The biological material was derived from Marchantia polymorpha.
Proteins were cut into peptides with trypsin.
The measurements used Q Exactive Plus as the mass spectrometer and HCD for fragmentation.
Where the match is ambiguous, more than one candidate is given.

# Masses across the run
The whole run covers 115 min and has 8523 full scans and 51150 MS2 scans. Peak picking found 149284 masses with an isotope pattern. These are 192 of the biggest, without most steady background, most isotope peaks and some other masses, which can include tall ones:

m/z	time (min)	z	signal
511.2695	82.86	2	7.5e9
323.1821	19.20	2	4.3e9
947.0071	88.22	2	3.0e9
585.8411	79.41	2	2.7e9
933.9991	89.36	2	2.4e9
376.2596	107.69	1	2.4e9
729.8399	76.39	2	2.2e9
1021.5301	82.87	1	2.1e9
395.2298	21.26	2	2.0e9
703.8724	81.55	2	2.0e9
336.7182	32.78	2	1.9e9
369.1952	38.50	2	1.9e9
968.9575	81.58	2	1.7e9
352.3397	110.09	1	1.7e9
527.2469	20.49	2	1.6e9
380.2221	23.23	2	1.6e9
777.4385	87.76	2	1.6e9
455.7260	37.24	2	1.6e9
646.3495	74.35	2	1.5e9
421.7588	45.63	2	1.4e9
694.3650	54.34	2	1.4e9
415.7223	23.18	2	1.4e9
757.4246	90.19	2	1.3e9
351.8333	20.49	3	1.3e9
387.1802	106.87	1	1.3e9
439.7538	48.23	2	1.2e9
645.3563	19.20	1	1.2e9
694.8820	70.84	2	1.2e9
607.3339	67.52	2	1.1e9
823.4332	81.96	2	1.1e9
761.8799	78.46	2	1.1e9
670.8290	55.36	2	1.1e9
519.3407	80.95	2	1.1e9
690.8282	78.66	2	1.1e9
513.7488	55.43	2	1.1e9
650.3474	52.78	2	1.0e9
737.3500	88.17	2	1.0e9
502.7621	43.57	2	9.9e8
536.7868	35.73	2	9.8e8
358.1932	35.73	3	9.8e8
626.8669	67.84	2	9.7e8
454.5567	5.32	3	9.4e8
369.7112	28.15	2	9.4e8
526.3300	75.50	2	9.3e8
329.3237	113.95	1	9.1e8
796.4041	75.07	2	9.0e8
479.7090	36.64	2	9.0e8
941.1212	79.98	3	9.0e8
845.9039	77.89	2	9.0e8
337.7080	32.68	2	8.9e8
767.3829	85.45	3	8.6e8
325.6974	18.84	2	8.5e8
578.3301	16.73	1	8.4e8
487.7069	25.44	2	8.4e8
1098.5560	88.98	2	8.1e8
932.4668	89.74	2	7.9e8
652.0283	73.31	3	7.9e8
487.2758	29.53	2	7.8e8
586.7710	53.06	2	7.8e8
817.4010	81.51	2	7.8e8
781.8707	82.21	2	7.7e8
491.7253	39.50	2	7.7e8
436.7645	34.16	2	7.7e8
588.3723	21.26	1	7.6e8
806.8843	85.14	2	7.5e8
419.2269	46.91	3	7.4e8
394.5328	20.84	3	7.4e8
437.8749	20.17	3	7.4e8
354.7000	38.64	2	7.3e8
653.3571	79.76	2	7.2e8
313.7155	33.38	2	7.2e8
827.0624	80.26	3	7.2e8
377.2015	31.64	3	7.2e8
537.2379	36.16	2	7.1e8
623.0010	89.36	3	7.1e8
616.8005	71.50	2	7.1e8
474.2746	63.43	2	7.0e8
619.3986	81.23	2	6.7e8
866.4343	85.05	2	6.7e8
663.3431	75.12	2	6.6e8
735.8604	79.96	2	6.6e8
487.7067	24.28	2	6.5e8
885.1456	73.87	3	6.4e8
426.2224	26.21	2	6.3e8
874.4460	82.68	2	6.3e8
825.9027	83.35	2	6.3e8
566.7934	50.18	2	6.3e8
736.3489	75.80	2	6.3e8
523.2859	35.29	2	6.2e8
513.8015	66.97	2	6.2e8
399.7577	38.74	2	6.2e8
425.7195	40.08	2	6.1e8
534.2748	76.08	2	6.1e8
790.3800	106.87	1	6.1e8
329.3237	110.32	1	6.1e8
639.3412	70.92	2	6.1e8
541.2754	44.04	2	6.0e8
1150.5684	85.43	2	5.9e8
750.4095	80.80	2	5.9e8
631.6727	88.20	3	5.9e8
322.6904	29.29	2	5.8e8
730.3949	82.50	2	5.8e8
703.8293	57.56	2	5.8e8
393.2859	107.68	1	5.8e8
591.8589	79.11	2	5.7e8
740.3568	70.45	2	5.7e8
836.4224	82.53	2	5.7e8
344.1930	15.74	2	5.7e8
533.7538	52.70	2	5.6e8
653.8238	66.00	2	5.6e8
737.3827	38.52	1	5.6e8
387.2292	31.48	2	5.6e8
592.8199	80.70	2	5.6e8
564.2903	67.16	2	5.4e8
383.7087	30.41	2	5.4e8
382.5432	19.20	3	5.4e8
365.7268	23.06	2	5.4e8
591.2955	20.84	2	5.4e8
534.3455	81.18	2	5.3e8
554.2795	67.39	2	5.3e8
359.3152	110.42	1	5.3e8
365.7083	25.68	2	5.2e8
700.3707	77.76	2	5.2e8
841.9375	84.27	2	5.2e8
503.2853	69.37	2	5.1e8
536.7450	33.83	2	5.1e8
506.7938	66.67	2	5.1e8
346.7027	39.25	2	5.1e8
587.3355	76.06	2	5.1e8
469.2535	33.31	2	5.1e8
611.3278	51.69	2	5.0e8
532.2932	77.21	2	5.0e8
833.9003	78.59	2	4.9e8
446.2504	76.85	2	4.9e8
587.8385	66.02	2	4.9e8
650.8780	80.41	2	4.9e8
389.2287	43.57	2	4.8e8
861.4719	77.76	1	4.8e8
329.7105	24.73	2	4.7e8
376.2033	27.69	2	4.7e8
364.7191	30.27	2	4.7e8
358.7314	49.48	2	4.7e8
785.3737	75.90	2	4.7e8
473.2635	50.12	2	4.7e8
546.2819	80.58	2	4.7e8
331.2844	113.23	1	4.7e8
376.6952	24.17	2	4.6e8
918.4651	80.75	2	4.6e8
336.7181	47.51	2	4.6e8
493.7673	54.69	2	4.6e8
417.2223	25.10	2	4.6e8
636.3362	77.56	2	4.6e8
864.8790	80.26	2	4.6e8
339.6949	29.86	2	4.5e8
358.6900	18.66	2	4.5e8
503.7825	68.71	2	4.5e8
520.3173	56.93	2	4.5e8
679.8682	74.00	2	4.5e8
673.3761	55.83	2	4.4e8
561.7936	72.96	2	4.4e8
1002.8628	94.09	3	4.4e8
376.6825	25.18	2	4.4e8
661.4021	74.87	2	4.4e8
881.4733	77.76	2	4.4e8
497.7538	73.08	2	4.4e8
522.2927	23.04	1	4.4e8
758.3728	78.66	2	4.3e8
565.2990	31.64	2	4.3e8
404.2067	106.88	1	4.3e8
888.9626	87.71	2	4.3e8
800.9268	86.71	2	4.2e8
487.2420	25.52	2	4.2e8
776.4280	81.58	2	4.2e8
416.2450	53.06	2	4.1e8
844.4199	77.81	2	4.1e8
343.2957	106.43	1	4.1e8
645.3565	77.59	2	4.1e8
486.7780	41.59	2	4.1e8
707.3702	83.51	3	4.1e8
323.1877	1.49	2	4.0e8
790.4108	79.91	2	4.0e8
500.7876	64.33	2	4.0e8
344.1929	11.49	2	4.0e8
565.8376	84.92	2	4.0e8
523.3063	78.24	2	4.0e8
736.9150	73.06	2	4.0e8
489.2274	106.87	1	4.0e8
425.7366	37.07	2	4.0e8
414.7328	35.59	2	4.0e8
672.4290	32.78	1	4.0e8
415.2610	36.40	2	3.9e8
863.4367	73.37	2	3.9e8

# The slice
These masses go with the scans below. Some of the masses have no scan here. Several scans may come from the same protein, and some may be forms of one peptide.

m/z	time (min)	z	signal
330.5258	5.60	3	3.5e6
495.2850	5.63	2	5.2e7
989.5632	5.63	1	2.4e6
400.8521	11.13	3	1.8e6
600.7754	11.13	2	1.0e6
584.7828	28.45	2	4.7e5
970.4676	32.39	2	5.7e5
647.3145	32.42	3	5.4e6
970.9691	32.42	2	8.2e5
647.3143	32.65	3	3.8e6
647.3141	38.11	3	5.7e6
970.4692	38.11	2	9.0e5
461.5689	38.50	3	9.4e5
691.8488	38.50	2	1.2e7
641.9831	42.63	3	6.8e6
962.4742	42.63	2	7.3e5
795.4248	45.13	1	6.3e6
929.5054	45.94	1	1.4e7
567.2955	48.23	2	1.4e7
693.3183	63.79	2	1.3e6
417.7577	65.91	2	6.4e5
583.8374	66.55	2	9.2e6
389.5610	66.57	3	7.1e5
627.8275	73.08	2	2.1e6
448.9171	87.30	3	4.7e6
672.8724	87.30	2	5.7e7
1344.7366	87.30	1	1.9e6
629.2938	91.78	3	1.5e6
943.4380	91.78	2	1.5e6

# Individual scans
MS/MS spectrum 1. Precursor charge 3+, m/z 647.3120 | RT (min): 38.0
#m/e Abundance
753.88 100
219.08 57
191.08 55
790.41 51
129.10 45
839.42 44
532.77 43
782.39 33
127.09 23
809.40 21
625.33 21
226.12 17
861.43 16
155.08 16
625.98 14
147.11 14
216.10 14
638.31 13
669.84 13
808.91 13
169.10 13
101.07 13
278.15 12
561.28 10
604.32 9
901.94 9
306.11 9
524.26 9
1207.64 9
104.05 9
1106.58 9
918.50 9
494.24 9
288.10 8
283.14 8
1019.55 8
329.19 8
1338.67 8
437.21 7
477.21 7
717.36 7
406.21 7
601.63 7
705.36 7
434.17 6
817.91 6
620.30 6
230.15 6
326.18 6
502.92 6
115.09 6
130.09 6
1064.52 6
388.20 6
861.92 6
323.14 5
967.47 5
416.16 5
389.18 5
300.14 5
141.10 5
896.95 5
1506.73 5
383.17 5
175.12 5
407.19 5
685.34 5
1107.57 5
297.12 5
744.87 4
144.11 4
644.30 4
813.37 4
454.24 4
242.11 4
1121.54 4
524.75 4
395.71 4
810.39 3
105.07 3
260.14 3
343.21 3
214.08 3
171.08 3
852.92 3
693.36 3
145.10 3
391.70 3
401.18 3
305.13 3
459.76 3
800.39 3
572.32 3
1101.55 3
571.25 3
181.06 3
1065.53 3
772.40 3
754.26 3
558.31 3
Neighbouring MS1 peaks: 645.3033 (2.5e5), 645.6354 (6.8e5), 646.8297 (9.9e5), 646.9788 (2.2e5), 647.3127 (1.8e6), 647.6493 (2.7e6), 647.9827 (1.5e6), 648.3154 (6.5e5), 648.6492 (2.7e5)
Fragment matches: 101.07 -> imm Q, 104.05 -> imm M, 129.10 -> y(1)-H2O, 130.09 -> y(1)-NH3, 141.10 -> PA-CO internal, 147.11 -> y(1), 155.08 -> b(2)-CH4SO, 169.10 -> PA internal, 191.08 -> a(2), 216.10 -> SQ internal, 219.08 -> b(2), 226.12 -> QP internal, 230.15 -> TK internal, 242.11 -> b(3)-CH4SO, 260.14 -> y(2)-H2O, 278.15 -> y(2), 288.10 -> b(3)-H2O, 300.14 -> PAM internal, 306.11 -> b(3), 388.20 -> y(3)-H2O, 389.18 -> y(3)-NH3, 395.71 -> y(7) 2+, 406.21 -> y(3), 416.16 -> b(4)-H2O, 434.17 -> b(4), 459.76 -> y(8) 2+, 604.32 -> y(11) 2+, 625.98 -> precursor-CH4SO 3+, 669.84 -> y(12) 2+, 693.36 -> y(6), 705.36 -> y(13) 2+, 744.87 -> y(14)-H2O 2+, 753.88 -> y(14) 2+, 772.40 -> y(7)-H2O, 790.41 -> y(7), 808.91 -> y(15)-H2O 2+, 809.40 -> y(15)-NH3 2+, 817.91 -> y(15) 2+, 852.92 -> y(16)-NH3 2+, 861.43 -> y(16) 2+, 896.95 -> y(17) 2+, 918.50 -> y(8), 1019.55 -> y(9), 1106.58 -> y(10), 1207.64 -> y(11), 1338.67 -> y(12)
Rank 1: M[Oxidation]ASQPAMTSTKPSTVQMK
Estimated confidence: 99%

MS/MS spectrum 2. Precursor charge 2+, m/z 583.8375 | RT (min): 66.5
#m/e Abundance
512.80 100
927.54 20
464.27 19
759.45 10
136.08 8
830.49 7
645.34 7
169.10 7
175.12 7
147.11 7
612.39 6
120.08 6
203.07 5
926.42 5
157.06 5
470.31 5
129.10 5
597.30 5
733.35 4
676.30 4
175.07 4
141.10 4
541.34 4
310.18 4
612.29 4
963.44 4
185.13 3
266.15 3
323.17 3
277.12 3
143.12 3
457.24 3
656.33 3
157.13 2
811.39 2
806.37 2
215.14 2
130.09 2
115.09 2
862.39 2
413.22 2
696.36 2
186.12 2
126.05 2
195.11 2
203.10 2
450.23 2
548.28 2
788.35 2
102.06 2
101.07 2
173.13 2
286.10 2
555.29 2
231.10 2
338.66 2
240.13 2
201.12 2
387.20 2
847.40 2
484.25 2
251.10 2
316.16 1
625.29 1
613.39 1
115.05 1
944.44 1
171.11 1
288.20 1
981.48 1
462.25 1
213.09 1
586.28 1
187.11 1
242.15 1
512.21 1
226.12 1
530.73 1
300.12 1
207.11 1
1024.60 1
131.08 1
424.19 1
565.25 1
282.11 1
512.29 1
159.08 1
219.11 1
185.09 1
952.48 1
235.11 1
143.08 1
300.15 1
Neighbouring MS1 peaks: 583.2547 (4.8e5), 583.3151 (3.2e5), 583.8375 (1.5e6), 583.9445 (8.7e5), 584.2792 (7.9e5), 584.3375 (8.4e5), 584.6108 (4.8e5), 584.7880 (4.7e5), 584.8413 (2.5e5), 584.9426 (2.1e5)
Fragment matches: 115.09 -> a(2), 120.08 -> imm F, 141.10 -> AP-CO internal, 143.08 -> b(2), 169.10 -> AP internal, 175.12 -> y(1), 195.11 -> PP internal, 219.11 -> AF internal, 240.13 -> b(3), 266.15 -> APP internal, 316.16 -> PAF internal, 387.20 -> PAFA internal, 413.22 -> PPAF internal, 464.27 -> y(9) 2+, 470.31 -> y(4), 484.25 -> PPAFA internal, 512.80 -> y(10) 2+, 541.34 -> y(5), 555.29 -> b(6), 759.45 -> y(7), 830.49 -> y(8), 927.54 -> y(9), 1024.60 -> y(10)
Rank 1: AAPPAFAAPVVR
Estimated confidence: 99%
Another precursor seems to contribute: EEDRLYPSDPEMLR/3 at m/z 583.94, with 288.20 -> y(2), 548.28 -> y(4), 645.34 -> y(5), 806.37 -> b(6), 847.40 -> y(7)

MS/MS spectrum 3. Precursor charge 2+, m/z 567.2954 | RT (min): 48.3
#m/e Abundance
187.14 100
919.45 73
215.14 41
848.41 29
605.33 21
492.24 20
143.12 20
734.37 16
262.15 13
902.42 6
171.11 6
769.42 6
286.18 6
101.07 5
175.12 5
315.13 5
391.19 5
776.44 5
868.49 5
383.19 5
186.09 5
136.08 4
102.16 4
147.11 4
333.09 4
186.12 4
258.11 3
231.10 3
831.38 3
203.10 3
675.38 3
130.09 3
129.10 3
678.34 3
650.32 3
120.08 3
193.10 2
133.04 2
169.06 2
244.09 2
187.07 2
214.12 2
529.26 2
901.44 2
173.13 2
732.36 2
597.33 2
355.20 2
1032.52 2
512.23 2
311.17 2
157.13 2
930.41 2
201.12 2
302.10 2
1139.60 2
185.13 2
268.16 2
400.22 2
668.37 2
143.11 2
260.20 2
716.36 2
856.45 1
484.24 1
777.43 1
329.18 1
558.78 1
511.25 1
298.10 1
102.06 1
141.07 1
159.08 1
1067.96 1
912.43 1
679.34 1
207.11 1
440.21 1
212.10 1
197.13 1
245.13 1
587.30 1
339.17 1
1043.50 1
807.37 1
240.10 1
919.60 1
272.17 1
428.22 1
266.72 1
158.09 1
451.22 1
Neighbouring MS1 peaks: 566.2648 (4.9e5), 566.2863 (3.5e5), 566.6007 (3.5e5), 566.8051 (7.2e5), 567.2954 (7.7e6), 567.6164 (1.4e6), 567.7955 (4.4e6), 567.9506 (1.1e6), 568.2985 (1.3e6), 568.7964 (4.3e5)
Fragment matches: 102.06 -> imm E, 157.13 -> LA-CO internal, 158.09 -> y(1)-NH3, 175.12 -> y(1), 185.13 -> LA internal, 186.09 -> AN internal, 187.14 -> a(2), 197.13 -> b(2)-H2O, 203.10 -> TE-CO internal, 215.14 -> b(2), 231.10 -> TE internal, 244.09 -> NE internal, 245.13 -> y(2)-NH3, 262.15 -> y(2), 268.16 -> b(3)-H2O, 286.18 -> b(3), 315.13 -> ANE internal, 383.19 -> b(4)-NH3, 391.19 -> y(3), 400.22 -> b(4), 428.22 -> LANE internal, 451.22 -> y(8)-H2O 2+, 492.24 -> y(4), 511.25 -> b(5)-H2O, 512.23 -> b(5)-NH3, 529.26 -> b(5), 558.78 -> precursor-NH3 2+, 605.33 -> y(5), 716.36 -> y(6)-H2O, 734.37 -> y(6), 831.38 -> y(7)-NH3, 848.41 -> y(7), 901.44 -> y(8)-H2O, 902.42 -> y(8)-NH3, 919.45 -> y(8), 1032.52 -> y(9)
Rank 1: TLANELTESR
Estimated confidence: 99%

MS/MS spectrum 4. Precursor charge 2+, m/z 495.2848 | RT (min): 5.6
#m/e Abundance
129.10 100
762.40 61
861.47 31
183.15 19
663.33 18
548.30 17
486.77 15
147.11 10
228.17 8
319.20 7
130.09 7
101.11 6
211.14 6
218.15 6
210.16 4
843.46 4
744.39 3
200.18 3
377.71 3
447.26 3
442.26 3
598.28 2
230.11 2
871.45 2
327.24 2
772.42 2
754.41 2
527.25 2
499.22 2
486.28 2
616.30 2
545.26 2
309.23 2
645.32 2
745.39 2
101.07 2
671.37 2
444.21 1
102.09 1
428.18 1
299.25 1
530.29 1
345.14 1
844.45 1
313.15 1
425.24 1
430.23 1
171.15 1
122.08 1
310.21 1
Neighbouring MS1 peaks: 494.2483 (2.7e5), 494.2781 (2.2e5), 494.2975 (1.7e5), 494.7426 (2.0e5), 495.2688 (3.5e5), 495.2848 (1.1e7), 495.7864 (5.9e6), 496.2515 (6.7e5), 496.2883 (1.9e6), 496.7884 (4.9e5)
Fragment matches: 101.07 -> imm Q, 101.11 -> a(1), 129.10 -> y(1)-H2O, 130.09 -> y(1)-NH3, 147.11 -> y(1), 200.18 -> a(2), 210.16 -> b(2)-H2O, 211.14 -> b(2)-NH3, 218.15 -> y(2), 228.17 -> b(2), 230.11 -> TQ internal, 299.25 -> a(3), 309.23 -> b(3)-H2O, 310.21 -> b(3)-NH3, 319.20 -> y(3), 327.24 -> b(3), 345.14 -> DTQ internal, 377.71 -> b(7)-H2O 2+, 425.24 -> b(4)-NH3, 430.23 -> y(4)-NH3, 442.26 -> b(4), 444.21 -> VDTQ internal, 447.26 -> y(4), 486.28 -> precursor-H2O 2+, 486.77 -> precursor-NH3 2+, 530.29 -> y(5)-H2O, 548.30 -> y(5), 645.32 -> y(6)-H2O, 663.33 -> y(6), 671.37 -> b(6), 744.39 -> y(7)-H2O, 754.41 -> b(7)-H2O, 762.40 -> y(7), 772.42 -> b(7), 843.46 -> b(8), 861.47 -> y(8)
Rank 1: KVVDTQTAK
Estimated confidence: 99%

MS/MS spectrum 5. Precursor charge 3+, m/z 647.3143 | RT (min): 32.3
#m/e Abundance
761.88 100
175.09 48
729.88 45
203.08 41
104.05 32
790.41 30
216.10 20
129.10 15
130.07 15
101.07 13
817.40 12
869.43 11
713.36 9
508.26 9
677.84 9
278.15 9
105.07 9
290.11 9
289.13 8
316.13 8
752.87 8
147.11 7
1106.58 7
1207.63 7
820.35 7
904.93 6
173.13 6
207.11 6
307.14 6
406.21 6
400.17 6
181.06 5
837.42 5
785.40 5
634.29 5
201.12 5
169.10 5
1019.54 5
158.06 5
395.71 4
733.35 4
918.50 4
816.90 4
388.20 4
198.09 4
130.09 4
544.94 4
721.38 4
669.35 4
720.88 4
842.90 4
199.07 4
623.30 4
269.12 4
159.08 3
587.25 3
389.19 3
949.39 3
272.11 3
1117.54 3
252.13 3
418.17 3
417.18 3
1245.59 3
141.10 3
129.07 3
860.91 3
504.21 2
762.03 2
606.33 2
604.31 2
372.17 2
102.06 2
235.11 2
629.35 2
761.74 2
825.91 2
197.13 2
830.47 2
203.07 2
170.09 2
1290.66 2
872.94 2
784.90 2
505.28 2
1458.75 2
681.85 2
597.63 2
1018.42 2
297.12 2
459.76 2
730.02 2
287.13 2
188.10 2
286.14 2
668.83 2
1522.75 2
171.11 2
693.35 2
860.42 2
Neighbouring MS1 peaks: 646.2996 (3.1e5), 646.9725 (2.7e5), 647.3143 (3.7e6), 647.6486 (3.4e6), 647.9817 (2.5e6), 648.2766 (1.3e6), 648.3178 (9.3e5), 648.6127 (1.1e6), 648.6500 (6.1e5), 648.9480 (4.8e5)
The same precursor as scan 1, but 6 min earlier. A modification may sit on another residue here, which would move the fragments between the two sites. Recurring here: scan 1's y(2), y(3), y(6), y(7), y(7) 2+, y(8) 2+, y(10) and y(11).
Fragment matches: 101.07 -> imm Q, 104.05 -> imm M, 129.10 -> y(1)-H2O, 130.09 -> y(1)-NH3, 141.10 -> PA-CO internal, 147.11 -> y(1), 159.08 -> AS internal, 169.10 -> PA internal, 173.13 -> TV-CO internal, 175.09 -> a(2), 188.10 -> SQ-CO internal, 198.09 -> SQ-H2O internal, 201.12 -> TV internal, 203.08 -> b(2), 216.10 -> SQ internal, 269.12 -> ASQ-H2O internal, 272.11 -> b(3)-H2O, 278.15 -> y(2), 286.14 -> PST internal, 287.13 -> ASQ internal, 290.11 -> b(3), 316.13 -> PAM[Oxidation] internal, 388.20 -> y(3)-H2O, 389.19 -> y(3)-NH3, 395.71 -> y(7) 2+, 400.17 -> b(4)-H2O, 406.21 -> y(3), 417.18 -> PAM[Oxidation]T internal, 418.17 -> b(4), 459.76 -> y(8) 2+, 504.21 -> PAM[Oxidation]TS internal, 505.28 -> y(4), 606.33 -> y(5), 668.83 -> y(12)-H2O 2+, 677.84 -> y(12) 2+, 693.35 -> y(6), 713.36 -> y(13) 2+, 729.88 -> y(14)-CH4SO 2+, 752.87 -> y(14)-H2O 2+, 761.88 -> y(14) 2+, 790.41 -> y(7), 816.90 -> y(15)-H2O 2+, 817.40 -> y(15)-NH3 2+, 825.91 -> y(15) 2+, 837.42 -> y(16)-CH4SO 2+, 860.42 -> y(16)-H2O 2+, 860.91 -> y(16)-NH3 2+, 869.43 -> y(16) 2+, 1106.58 -> y(10), 1207.63 -> y(11), 1290.66 -> y(12)-CH4SO, 1522.75 -> y(14)
Rank 1: MASQPAM[Oxidation]TSTKPSTVQMK
Estimated confidence: 99%

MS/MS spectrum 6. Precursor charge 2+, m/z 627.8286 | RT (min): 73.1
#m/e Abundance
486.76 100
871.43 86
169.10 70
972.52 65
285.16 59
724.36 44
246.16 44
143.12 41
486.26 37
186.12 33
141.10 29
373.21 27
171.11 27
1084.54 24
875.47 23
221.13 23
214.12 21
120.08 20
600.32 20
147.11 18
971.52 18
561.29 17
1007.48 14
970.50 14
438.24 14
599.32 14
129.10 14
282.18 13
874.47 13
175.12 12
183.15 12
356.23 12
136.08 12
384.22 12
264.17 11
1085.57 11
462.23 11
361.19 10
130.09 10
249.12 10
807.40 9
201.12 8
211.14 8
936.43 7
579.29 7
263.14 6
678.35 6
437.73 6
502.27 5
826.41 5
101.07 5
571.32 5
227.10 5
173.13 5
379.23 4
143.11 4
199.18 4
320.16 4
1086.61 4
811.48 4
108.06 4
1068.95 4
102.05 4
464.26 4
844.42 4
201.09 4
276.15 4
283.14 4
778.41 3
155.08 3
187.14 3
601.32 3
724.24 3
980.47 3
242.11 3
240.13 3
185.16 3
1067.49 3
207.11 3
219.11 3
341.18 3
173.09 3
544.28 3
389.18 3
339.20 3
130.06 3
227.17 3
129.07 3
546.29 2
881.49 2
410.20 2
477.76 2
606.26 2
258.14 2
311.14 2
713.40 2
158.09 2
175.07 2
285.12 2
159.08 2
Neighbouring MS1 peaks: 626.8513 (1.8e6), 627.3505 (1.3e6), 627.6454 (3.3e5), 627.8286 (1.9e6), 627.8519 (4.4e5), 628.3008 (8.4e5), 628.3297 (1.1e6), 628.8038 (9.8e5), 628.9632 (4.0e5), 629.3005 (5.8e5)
Fragment matches: 120.08 -> imm F, 136.08 -> imm Y, 143.12 -> a(2), 158.09 -> y(1)-NH3, 171.11 -> b(2), 175.12 -> y(1), 246.16 -> y(2), 285.16 -> b(3), 356.23 -> a(4), 361.19 -> y(3), 384.22 -> b(4), 410.20 -> VFY internal, 462.23 -> y(4), 544.28 -> y(5)-NH3, 561.29 -> y(5), 724.36 -> y(6), 871.43 -> y(7), 970.50 -> y(8), 1084.54 -> y(9)
Rank 1: AVNVFYVTDAR
Estimated confidence: 99%

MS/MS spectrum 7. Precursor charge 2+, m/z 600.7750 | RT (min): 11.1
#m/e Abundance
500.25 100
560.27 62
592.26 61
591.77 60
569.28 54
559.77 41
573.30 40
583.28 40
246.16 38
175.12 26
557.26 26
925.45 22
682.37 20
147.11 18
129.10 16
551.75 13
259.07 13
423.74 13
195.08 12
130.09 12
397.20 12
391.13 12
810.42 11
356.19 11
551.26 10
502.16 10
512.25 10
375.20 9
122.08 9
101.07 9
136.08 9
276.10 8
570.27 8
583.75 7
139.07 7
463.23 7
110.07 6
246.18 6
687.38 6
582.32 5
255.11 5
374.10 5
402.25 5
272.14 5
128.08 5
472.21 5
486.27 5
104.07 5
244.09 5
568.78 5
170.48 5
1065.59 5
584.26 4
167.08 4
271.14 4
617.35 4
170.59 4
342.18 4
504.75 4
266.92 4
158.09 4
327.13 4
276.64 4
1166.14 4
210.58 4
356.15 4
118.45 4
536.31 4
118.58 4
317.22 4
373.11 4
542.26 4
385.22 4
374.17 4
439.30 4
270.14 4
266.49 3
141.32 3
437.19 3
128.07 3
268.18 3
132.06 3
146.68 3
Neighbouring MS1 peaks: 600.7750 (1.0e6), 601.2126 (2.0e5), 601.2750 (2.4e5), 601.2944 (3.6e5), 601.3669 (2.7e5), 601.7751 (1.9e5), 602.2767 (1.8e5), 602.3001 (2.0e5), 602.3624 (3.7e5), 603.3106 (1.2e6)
Fragment matches: 101.07 -> a(1), 110.07 -> imm H, 158.09 -> y(1)-NH3, 175.12 -> y(1), 246.16 -> y(2), 259.07 -> b(2)-NH3, 276.10 -> b(2), 327.13 -> b(3)-CH4SO, 373.11 -> b(3)-H2O, 374.10 -> b(3)-NH3, 375.20 -> y(3), 391.13 -> b(3), 397.20 -> y(7)-NH3 2+, 463.23 -> y(8) 2+, 502.16 -> b(4)-NH3, 512.25 -> y(4), 568.78 -> precursor-CH4SO 2+, 569.28 -> y(5), 591.77 -> precursor-H2O 2+, 592.26 -> precursor-NH3 2+, 682.37 -> y(6), 810.42 -> y(7), 925.45 -> y(8)
Rank 1: QM[Oxidation]DQLGHEAR
Estimated confidence: 99%

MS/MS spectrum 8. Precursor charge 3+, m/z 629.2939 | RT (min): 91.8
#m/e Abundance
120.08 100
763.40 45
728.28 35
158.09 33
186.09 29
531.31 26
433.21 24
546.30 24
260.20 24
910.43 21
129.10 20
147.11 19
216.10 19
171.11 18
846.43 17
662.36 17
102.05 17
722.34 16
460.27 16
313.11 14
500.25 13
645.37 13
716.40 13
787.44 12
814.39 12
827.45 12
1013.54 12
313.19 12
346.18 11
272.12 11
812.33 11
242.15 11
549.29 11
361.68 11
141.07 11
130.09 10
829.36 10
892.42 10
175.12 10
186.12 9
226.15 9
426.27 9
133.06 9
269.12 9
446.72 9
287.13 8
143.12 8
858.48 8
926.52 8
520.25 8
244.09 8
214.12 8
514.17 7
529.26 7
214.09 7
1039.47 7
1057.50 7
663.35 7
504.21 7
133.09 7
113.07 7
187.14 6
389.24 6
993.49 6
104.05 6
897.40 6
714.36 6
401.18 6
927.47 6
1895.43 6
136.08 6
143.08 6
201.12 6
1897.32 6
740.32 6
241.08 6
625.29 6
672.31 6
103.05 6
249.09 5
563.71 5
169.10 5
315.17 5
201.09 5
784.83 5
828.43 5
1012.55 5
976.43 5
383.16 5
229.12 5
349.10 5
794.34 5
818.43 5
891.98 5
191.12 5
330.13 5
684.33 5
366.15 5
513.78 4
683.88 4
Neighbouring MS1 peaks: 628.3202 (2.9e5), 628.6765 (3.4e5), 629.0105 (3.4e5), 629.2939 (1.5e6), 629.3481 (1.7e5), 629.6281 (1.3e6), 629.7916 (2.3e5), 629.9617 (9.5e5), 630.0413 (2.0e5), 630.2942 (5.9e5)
Fragment matches: 102.05 -> imm E, 104.05 -> imm M, 120.08 -> imm F, 129.10 -> y(1)-H2O, 130.09 -> y(1)-NH3, 143.08 -> AA internal, 147.11 -> y(1), 158.09 -> a(2), 186.09 -> b(2), 186.12 -> NV-CO internal, 201.09 -> EA internal, 201.12 -> VE-CO internal, 214.12 -> NV internal, 216.10 -> TN internal, 229.12 -> VE internal, 249.09 -> M[Oxidation]T internal, 260.20 -> y(2), 269.12 -> b(3)-H2O, 272.12 -> AAE internal, 287.13 -> b(3), 315.17 -> TNV internal, 330.13 -> EEA internal, 366.15 -> AFM[Oxidation] internal, 383.16 -> b(4)-H2O, 389.24 -> y(3), 401.18 -> b(4), 446.72 -> y(8)-H2O 2+, 460.27 -> y(4), 500.25 -> b(5), 520.25 -> y(9)-H2O 2+, 529.26 -> y(9) 2+, 531.31 -> y(5), 662.36 -> y(6), 740.32 -> b(7)-H2O, 763.40 -> y(7), 812.33 -> b(8)-NH3, 829.36 -> b(8), 846.43 -> y(8)-CH4SO, 892.42 -> y(8)-H2O, 910.43 -> y(8), 976.43 -> b(9), 1057.50 -> y(9)
Rank 1: NATNVEEAFM[Oxidation]TMAAEIK
Estimated confidence: 99%
Another precursor seems to contribute: VAAAIADSDIVAAAVLSGNR/3 at m/z 628.68, with 171.11 -> b(2), 175.12 -> y(1), 242.15 -> b(3), 313.19 -> b(4), 346.18 -> y(3), 426.27 -> b(5), 433.21 -> y(4), 546.30 -> y(5), 645.37 -> y(6), 716.40 -> y(7), 787.44 -> y(8), 814.39 -> b(9), 858.48 -> y(9), 927.47 -> b(10)

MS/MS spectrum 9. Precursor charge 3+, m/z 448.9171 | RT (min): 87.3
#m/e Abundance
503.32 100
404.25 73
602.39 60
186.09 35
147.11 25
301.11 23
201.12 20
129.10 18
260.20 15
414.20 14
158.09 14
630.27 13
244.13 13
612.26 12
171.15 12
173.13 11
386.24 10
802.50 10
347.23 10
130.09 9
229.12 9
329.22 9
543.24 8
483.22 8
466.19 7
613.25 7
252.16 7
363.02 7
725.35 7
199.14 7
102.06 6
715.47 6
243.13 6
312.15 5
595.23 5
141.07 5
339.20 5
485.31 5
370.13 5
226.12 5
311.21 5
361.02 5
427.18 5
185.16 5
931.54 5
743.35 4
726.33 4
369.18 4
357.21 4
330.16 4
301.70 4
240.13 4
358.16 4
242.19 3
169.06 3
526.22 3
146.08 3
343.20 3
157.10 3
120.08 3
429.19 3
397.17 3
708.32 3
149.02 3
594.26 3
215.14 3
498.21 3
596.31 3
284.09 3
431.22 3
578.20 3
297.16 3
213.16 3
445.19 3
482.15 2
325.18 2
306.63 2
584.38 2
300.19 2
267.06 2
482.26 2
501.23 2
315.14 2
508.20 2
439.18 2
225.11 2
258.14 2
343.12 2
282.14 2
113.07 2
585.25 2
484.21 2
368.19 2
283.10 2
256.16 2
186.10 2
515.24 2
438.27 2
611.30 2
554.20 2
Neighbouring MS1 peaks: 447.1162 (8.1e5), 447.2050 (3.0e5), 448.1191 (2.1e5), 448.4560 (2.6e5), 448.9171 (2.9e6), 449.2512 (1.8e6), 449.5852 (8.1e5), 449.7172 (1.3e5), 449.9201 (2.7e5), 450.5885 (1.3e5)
Fragment matches: 102.06 -> imm E, 129.10 -> y(1)-H2O, 130.09 -> y(1)-NH3, 147.11 -> y(1), 157.10 -> VG internal, 158.09 -> a(2), 169.06 -> b(2)-NH3, 171.15 -> VV-CO internal, 173.13 -> SL-CO internal, 185.16 -> LV-CO internal, 186.09 -> b(2), 199.14 -> VV internal, 201.12 -> SL internal, 213.16 -> LV internal, 215.14 -> LE-CO internal, 226.12 -> VGS-H2O internal, 229.12 -> DL internal, 240.13 -> GSL-H2O internal, 242.19 -> y(2)-H2O, 243.13 -> LE internal, 244.13 -> VGS internal, 252.16 -> y(5) 2+, 256.16 -> VVG internal, 258.14 -> GSL internal, 260.20 -> y(2), 283.10 -> b(3)-H2O, 284.09 -> b(3)-NH3, 300.19 -> SLV internal, 301.11 -> b(3), 301.70 -> y(6) 2+, 312.15 -> LES-H2O internal, 329.22 -> y(3)-H2O, 330.16 -> LES internal, 343.20 -> VVGS internal, 347.23 -> y(3), 357.21 -> VGSL internal, 358.16 -> DLE internal, 386.24 -> y(4)-H2O, 397.17 -> b(4)-NH3, 404.25 -> y(4), 414.20 -> b(4), 429.19 -> ADLE internal, 445.19 -> DLES internal, 503.32 -> y(5), 526.22 -> b(5)-NH3, 543.24 -> b(5), 584.38 -> y(6)-H2O, 602.39 -> y(6), 612.26 -> b(6)-H2O, 630.27 -> b(6), 715.47 -> y(7), 725.35 -> b(7)-H2O, 726.33 -> b(7)-NH3, 743.35 -> b(7), 802.50 -> y(8), 931.54 -> y(9)
Rank 1: NADLESLVVGSLK
Estimated confidence: 99%

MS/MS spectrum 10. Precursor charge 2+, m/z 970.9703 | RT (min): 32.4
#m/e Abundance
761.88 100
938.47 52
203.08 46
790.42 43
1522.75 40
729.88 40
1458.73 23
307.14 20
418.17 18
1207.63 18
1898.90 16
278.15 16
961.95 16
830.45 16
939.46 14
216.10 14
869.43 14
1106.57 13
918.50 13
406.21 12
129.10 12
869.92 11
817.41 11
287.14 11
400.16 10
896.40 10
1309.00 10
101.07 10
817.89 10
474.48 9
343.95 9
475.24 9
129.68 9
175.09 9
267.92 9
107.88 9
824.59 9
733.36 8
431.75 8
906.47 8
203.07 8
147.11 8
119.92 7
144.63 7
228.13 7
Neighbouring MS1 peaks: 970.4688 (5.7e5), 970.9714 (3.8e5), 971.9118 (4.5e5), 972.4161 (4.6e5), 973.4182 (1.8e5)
Fragment matches: 101.07 -> imm Q, 129.10 -> y(1)-H2O, 147.11 -> y(1), 175.09 -> a(2), 203.08 -> b(2), 216.10 -> SQ internal, 228.13 -> VQ internal, 278.15 -> y(2), 287.14 -> ASQ internal, 400.16 -> b(4)-H2O, 406.21 -> y(3), 418.17 -> b(4), 729.88 -> y(14)-CH4SO 2+, 761.88 -> y(14) 2+, 790.42 -> y(7), 817.41 -> y(15)-NH3 2+, 869.43 -> y(16) 2+, 918.50 -> y(8), 938.47 -> precursor-CH4SO 2+, 961.95 -> precursor-NH3 2+, 1106.57 -> y(10), 1207.63 -> y(11), 1522.75 -> y(14)
Rank 1: MASQPAM[Oxidation]TSTKPSTVQMK as its M+1 isotope
Estimated confidence: 98%

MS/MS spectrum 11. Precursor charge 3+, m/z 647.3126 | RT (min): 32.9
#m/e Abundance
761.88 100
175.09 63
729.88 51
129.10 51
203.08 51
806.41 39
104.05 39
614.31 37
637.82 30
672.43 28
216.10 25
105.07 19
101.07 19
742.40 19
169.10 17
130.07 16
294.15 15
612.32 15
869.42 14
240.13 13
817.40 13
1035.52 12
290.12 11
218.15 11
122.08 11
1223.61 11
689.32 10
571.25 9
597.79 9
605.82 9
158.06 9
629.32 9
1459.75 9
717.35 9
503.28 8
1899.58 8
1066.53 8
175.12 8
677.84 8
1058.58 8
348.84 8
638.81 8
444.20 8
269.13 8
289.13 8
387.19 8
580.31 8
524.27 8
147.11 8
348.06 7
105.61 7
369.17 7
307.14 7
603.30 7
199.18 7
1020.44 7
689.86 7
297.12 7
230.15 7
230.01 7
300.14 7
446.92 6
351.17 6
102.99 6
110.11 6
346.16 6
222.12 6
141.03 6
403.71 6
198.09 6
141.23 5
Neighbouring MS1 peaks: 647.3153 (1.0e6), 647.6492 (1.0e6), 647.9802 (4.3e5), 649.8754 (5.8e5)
Same precursor as scan 5. A modification may sit on another residue here, which would move the fragments between the two sites. Shared peaks include that scan's b(2), b(3), y(1), y(12) 2+, y(14) 2+ and y(16) 2+.
Fragment matches: 101.07 -> imm Q, 104.05 -> imm M, 129.10 -> y(1)-H2O, 147.11 -> y(1), 175.09 -> a(2), 203.08 -> b(2), 230.15 -> y(2)-CH4SO, 290.12 -> b(3), 294.15 -> y(2), 300.14 -> PAM internal, 403.71 -> y(7) 2+, 603.30 -> y(11)-H2O 2+, 612.32 -> y(11) 2+, 677.84 -> y(12) 2+, 729.88 -> y(14)-CH4SO 2+, 742.40 -> y(7)-CH4SO, 761.88 -> y(14) 2+, 806.41 -> y(7), 817.40 -> y(15)-NH3 2+, 869.42 -> y(16) 2+, 1058.58 -> y(10)-CH4SO, 1223.61 -> y(11)
Rank 1: MASQPAMTSTKPSTVQM[Oxidation]K
Estimated confidence: 90%

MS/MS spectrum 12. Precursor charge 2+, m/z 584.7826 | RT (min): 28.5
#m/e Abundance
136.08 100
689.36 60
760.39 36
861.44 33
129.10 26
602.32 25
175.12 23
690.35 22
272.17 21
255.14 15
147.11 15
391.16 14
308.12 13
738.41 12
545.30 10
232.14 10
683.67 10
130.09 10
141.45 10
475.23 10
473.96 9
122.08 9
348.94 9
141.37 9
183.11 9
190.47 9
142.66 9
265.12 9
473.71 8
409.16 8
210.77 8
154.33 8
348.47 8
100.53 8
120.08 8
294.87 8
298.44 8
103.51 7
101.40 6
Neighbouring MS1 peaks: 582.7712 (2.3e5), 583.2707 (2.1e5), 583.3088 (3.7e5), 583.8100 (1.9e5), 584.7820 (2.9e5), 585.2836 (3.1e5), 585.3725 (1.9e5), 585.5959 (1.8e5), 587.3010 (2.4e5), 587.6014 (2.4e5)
Fragment matches: 136.08 -> imm Y, 175.12 -> y(1), 255.14 -> y(2)-NH3, 265.12 -> YT internal, 272.17 -> y(2), 308.12 -> b(3), 391.16 -> b(4)-H2O, 409.16 -> b(4), 545.30 -> y(5), 602.32 -> y(6), 689.36 -> y(7), 760.39 -> y(8), 861.44 -> y(9)
Rank 1: SGYTASGSSVPR
Estimated confidence: 99%

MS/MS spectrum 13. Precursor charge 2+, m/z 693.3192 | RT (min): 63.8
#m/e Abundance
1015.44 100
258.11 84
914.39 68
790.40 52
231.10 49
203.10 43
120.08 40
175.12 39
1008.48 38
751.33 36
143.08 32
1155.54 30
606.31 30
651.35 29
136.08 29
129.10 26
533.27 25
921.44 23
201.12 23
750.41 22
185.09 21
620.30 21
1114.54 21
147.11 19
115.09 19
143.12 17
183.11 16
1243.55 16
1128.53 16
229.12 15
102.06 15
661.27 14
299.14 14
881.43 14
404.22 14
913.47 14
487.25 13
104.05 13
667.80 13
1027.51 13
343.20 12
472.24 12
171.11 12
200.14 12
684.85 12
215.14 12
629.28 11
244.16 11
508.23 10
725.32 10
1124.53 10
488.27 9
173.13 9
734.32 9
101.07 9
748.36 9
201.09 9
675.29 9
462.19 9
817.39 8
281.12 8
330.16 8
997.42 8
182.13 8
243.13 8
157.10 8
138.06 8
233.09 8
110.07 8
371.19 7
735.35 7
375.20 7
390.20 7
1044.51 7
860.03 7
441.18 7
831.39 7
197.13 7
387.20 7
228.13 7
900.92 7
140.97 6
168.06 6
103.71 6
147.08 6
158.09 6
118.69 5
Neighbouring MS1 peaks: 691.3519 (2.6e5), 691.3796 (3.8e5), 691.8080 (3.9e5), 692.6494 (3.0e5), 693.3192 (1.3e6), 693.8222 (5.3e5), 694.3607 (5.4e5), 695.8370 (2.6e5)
Fragment matches: 102.06 -> imm E, 104.05 -> imm M, 120.08 -> imm F, 158.09 -> y(1)-NH3, 175.12 -> y(1), 203.10 -> a(2), 231.10 -> b(2), 387.20 -> y(3)-H2O, 620.30 -> y(5), 790.40 -> y(7), 921.44 -> y(8), 1008.48 -> y(9), 1155.54 -> y(10)
Rank 1: TEFSMGLTNTER
Estimated confidence: 99%

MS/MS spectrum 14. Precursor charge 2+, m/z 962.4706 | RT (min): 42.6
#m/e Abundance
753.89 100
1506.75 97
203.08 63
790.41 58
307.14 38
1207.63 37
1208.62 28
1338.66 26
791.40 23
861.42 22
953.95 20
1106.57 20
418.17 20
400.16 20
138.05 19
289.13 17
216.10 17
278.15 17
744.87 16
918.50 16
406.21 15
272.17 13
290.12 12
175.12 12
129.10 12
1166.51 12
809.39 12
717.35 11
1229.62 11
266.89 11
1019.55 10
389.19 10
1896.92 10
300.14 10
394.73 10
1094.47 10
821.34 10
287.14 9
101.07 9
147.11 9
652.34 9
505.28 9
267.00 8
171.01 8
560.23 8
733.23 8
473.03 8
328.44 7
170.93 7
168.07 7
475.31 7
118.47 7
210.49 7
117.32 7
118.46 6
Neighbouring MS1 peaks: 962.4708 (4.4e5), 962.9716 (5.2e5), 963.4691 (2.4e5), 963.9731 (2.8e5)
Against scan 1, this peptide measures about 15.99 Da lighter. Shared peaks include that scan's y(7), y(8), y(9), y(10), y(11), y(12), y(14) 2+ and y(16) 2+. Shifted by that mass: that scan's b(3) to 290.12, b(4) to 418.17.
Fragment matches: 101.07 -> imm Q, 129.10 -> y(1)-H2O, 147.11 -> y(1), 203.08 -> b(2), 216.10 -> SQ internal, 278.15 -> y(2), 287.14 -> ASQ internal, 290.12 -> b(3), 300.14 -> PAM internal, 389.19 -> y(3)-NH3, 400.16 -> b(4)-H2O, 406.21 -> y(3), 418.17 -> b(4), 505.28 -> y(4), 744.87 -> y(14)-H2O 2+, 753.89 -> y(14) 2+, 790.41 -> y(7), 809.39 -> y(15)-NH3 2+, 861.42 -> y(16) 2+, 918.50 -> y(8), 953.95 -> precursor-NH3 2+, 1019.55 -> y(9), 1106.57 -> y(10), 1207.63 -> y(11), 1338.66 -> y(12), 1506.75 -> y(14)
Rank 1: MASQPAMTSTKPSTVQMK
Estimated confidence: 99%

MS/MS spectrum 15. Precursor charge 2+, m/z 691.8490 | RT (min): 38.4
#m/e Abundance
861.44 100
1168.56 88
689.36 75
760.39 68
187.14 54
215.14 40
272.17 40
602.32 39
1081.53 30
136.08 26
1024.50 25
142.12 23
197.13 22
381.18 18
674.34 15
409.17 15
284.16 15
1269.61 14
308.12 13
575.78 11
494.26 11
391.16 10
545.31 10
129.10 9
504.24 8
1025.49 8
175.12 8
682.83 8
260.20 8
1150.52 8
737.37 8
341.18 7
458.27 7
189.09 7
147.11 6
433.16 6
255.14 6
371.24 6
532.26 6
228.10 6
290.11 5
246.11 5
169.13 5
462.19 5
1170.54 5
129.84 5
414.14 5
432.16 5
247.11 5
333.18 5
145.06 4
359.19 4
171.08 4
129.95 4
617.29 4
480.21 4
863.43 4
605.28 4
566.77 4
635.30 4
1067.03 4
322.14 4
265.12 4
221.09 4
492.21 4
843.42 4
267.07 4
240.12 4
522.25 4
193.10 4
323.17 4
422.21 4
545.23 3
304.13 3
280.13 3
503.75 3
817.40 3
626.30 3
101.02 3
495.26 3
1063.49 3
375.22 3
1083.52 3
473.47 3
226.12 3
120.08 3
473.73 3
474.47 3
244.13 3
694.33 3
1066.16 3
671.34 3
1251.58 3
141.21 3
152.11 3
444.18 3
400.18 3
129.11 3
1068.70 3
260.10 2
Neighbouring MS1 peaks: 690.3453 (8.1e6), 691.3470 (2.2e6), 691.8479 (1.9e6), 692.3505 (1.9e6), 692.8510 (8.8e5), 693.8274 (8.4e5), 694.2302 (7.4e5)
Compared with scan 12, the neutral mass is about 214.13 Da heavier. Recurring here: scan 12's y(1), y(2), y(5), y(6), y(7), y(8) and y(9). Moved by the same mass: that scan's b(3) to 522.25 (b(5) here).
Fragment matches: 136.08 -> imm Y, 145.06 -> SG internal, 171.08 -> TS-H2O internal, 175.12 -> y(1), 187.14 -> a(2), 189.09 -> TS internal, 193.10 -> GY-CO internal, 197.13 -> b(2)-H2O, 215.14 -> b(2), 221.09 -> GY internal, 228.10 -> TSG-H2O internal, 246.11 -> TSG internal, 247.11 -> YT-H2O internal, 255.14 -> y(2)-NH3, 265.12 -> YT internal, 272.17 -> y(2), 284.16 -> b(3)-H2O, 290.11 -> SGY-H2O internal, 304.13 -> GYT-H2O internal, 308.12 -> SGY internal, 322.14 -> GYT internal, 341.18 -> b(4)-H2O, 359.19 -> b(4), 371.24 -> y(3), 409.17 -> TSGY internal, 422.21 -> y(9)-H2O 2+, 458.27 -> y(4), 494.26 -> a(5), 503.75 -> y(10)-H2O 2+, 504.24 -> b(5)-H2O, 522.25 -> b(5), 532.26 -> y(11)-H2O 2+, 545.31 -> y(5), 575.78 -> y(12)-H2O 2+, 602.32 -> y(6), 626.30 -> y(13)-H2O 2+, 635.30 -> y(13) 2+, 682.83 -> precursor-H2O 2+, 689.36 -> y(7), 760.39 -> y(8), 843.42 -> y(9)-H2O, 861.44 -> y(9), 1024.50 -> y(10), 1081.53 -> y(11), 1168.56 -> y(12), 1251.58 -> y(13)-H2O, 1269.61 -> y(13)
Rank 1: ITSGYTASGSSVPR
Estimated confidence: 99%

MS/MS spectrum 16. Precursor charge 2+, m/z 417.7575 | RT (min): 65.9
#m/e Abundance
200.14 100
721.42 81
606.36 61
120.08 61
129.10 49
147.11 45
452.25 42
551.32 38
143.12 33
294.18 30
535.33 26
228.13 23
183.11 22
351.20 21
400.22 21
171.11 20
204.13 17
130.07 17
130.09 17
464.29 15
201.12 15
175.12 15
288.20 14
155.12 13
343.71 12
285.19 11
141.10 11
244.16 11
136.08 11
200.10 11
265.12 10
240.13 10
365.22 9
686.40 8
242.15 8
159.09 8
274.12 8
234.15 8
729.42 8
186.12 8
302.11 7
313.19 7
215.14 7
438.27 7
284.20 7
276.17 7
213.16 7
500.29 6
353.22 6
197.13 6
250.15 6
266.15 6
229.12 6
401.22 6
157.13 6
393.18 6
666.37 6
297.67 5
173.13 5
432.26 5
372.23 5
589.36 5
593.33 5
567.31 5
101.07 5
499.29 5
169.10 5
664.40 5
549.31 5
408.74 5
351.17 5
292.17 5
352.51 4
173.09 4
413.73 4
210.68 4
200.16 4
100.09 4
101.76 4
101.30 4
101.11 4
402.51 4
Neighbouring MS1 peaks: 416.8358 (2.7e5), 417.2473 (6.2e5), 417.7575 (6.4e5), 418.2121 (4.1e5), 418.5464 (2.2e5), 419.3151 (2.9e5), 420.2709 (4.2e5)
Fragment matches: 101.11 -> imm K, 120.08 -> imm F, 129.10 -> y(1)-H2O, 130.09 -> y(1)-NH3, 143.12 -> a(2), 147.11 -> y(1), 171.11 -> b(2), 186.12 -> y(2)-H2O, 204.13 -> y(2), 284.20 -> b(3), 351.20 -> y(3), 452.25 -> y(4), 551.32 -> y(5), 664.40 -> y(6), 721.42 -> y(7)
Rank 1: IGIVTFGK
Estimated confidence: 99%

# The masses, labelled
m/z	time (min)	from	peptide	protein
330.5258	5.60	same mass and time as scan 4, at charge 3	KVVDTQTAK	Uncharacterized protein (A0A176WT31)
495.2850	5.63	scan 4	KVVDTQTAK	Uncharacterized protein (A0A176WT31)
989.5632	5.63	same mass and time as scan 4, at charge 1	KVVDTQTAK	Uncharacterized protein (A0A176WT31)
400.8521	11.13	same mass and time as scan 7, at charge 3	QM[Oxidation]DQLGHEAR	Protein transport protein SEC23 (A0A176VM71)
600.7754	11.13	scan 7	QM[Oxidation]DQLGHEAR	Protein transport protein SEC23 (A0A176VM71)
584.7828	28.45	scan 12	SGYTASGSSVPR	Uncharacterized protein (A0A176W2W2)
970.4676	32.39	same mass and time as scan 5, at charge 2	MASQPAM[Oxidation]TSTKPSTVQMK	Uncharacterized protein (A0A176WT31)
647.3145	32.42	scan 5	MASQPAM[Oxidation]TSTKPSTVQMK	Uncharacterized protein (A0A176WT31)
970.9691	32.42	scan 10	MASQPAM[Oxidation]TSTKPSTVQMK as its M+1 isotope	Uncharacterized protein (A0A176WT31)
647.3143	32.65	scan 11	MASQPAMTSTKPSTVQM[Oxidation]K	Uncharacterized protein (A0A176WT31)
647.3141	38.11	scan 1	M[Oxidation]ASQPAMTSTKPSTVQMK	Uncharacterized protein (A0A176WT31)
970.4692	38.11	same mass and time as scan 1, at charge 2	M[Oxidation]ASQPAMTSTKPSTVQMK	Uncharacterized protein (A0A176WT31)
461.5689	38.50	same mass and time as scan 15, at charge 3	ITSGYTASGSSVPR	Uncharacterized protein (A0A176W2W2)
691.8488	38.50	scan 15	ITSGYTASGSSVPR	Uncharacterized protein (A0A176W2W2)
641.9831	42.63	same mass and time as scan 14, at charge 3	MASQPAMTSTKPSTVQMK	Uncharacterized protein (A0A176WT31)
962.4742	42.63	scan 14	MASQPAMTSTKPSTVQMK	Uncharacterized protein (A0A176WT31)
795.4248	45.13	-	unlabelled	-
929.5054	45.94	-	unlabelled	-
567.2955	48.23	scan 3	TLANELTESR	Protein transport protein SEC23 (A0A176VM71)
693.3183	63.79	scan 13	TEFSMGLTNTER	ACT domain-containing protein (A0A176VXT0)
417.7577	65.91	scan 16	IGIVTFGK	Protein transport protein SEC23 (A0A176VM71)
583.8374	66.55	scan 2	AAPPAFAAPVVR	Protein transport protein SEC23 (A0A176VM71)
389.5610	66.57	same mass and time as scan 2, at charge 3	AAPPAFAAPVVR	Protein transport protein SEC23 (A0A176VM71)
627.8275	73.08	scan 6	AVNVFYVTDAR	ACT domain-containing protein (A0A176VXT0)
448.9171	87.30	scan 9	NADLESLVVGSLK	Uncharacterized protein (A0A176W2W2)
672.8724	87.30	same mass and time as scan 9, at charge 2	NADLESLVVGSLK	Uncharacterized protein (A0A176W2W2)
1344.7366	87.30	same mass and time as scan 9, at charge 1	NADLESLVVGSLK	Uncharacterized protein (A0A176W2W2)
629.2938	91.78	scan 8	NATNVEEAFM[Oxidation]TMAAEIK	Uncharacterized protein (A0A176WT31)
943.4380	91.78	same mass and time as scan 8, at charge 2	NATNVEEAFM[Oxidation]TMAAEIK	Uncharacterized protein (A0A176WT31)

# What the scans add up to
- Scans 1, 4, 5, 8, 10, 11 and 14: 3 peptides of Uncharacterized protein (AXG93_1154s1290, A0A176WT31). These scans cover residues 129-137, 154-170 and 173-190 of its 243 residues.
- Scans 2, 3, 7 and 16: 4 peptides of Protein transport protein SEC23 (AXG93_3719s1380, A0A176VM71). These scans cover residues 17-28, 393-400, 539-548 and 869-878 of its 957 residues.
- Scans 6 and 13: 2 peptides of ACT domain-containing protein (AXG93_1163s1170, A0A176VXT0). These scans cover residues 224-235 and 392-402 of its 473 residues.
- Scans 9, 12 and 15: 3 peptides of Uncharacterized protein (AXG93_2407s1050, A0A176W2W2). These scans cover residues 206-219 and 240-252 of its 428 residues.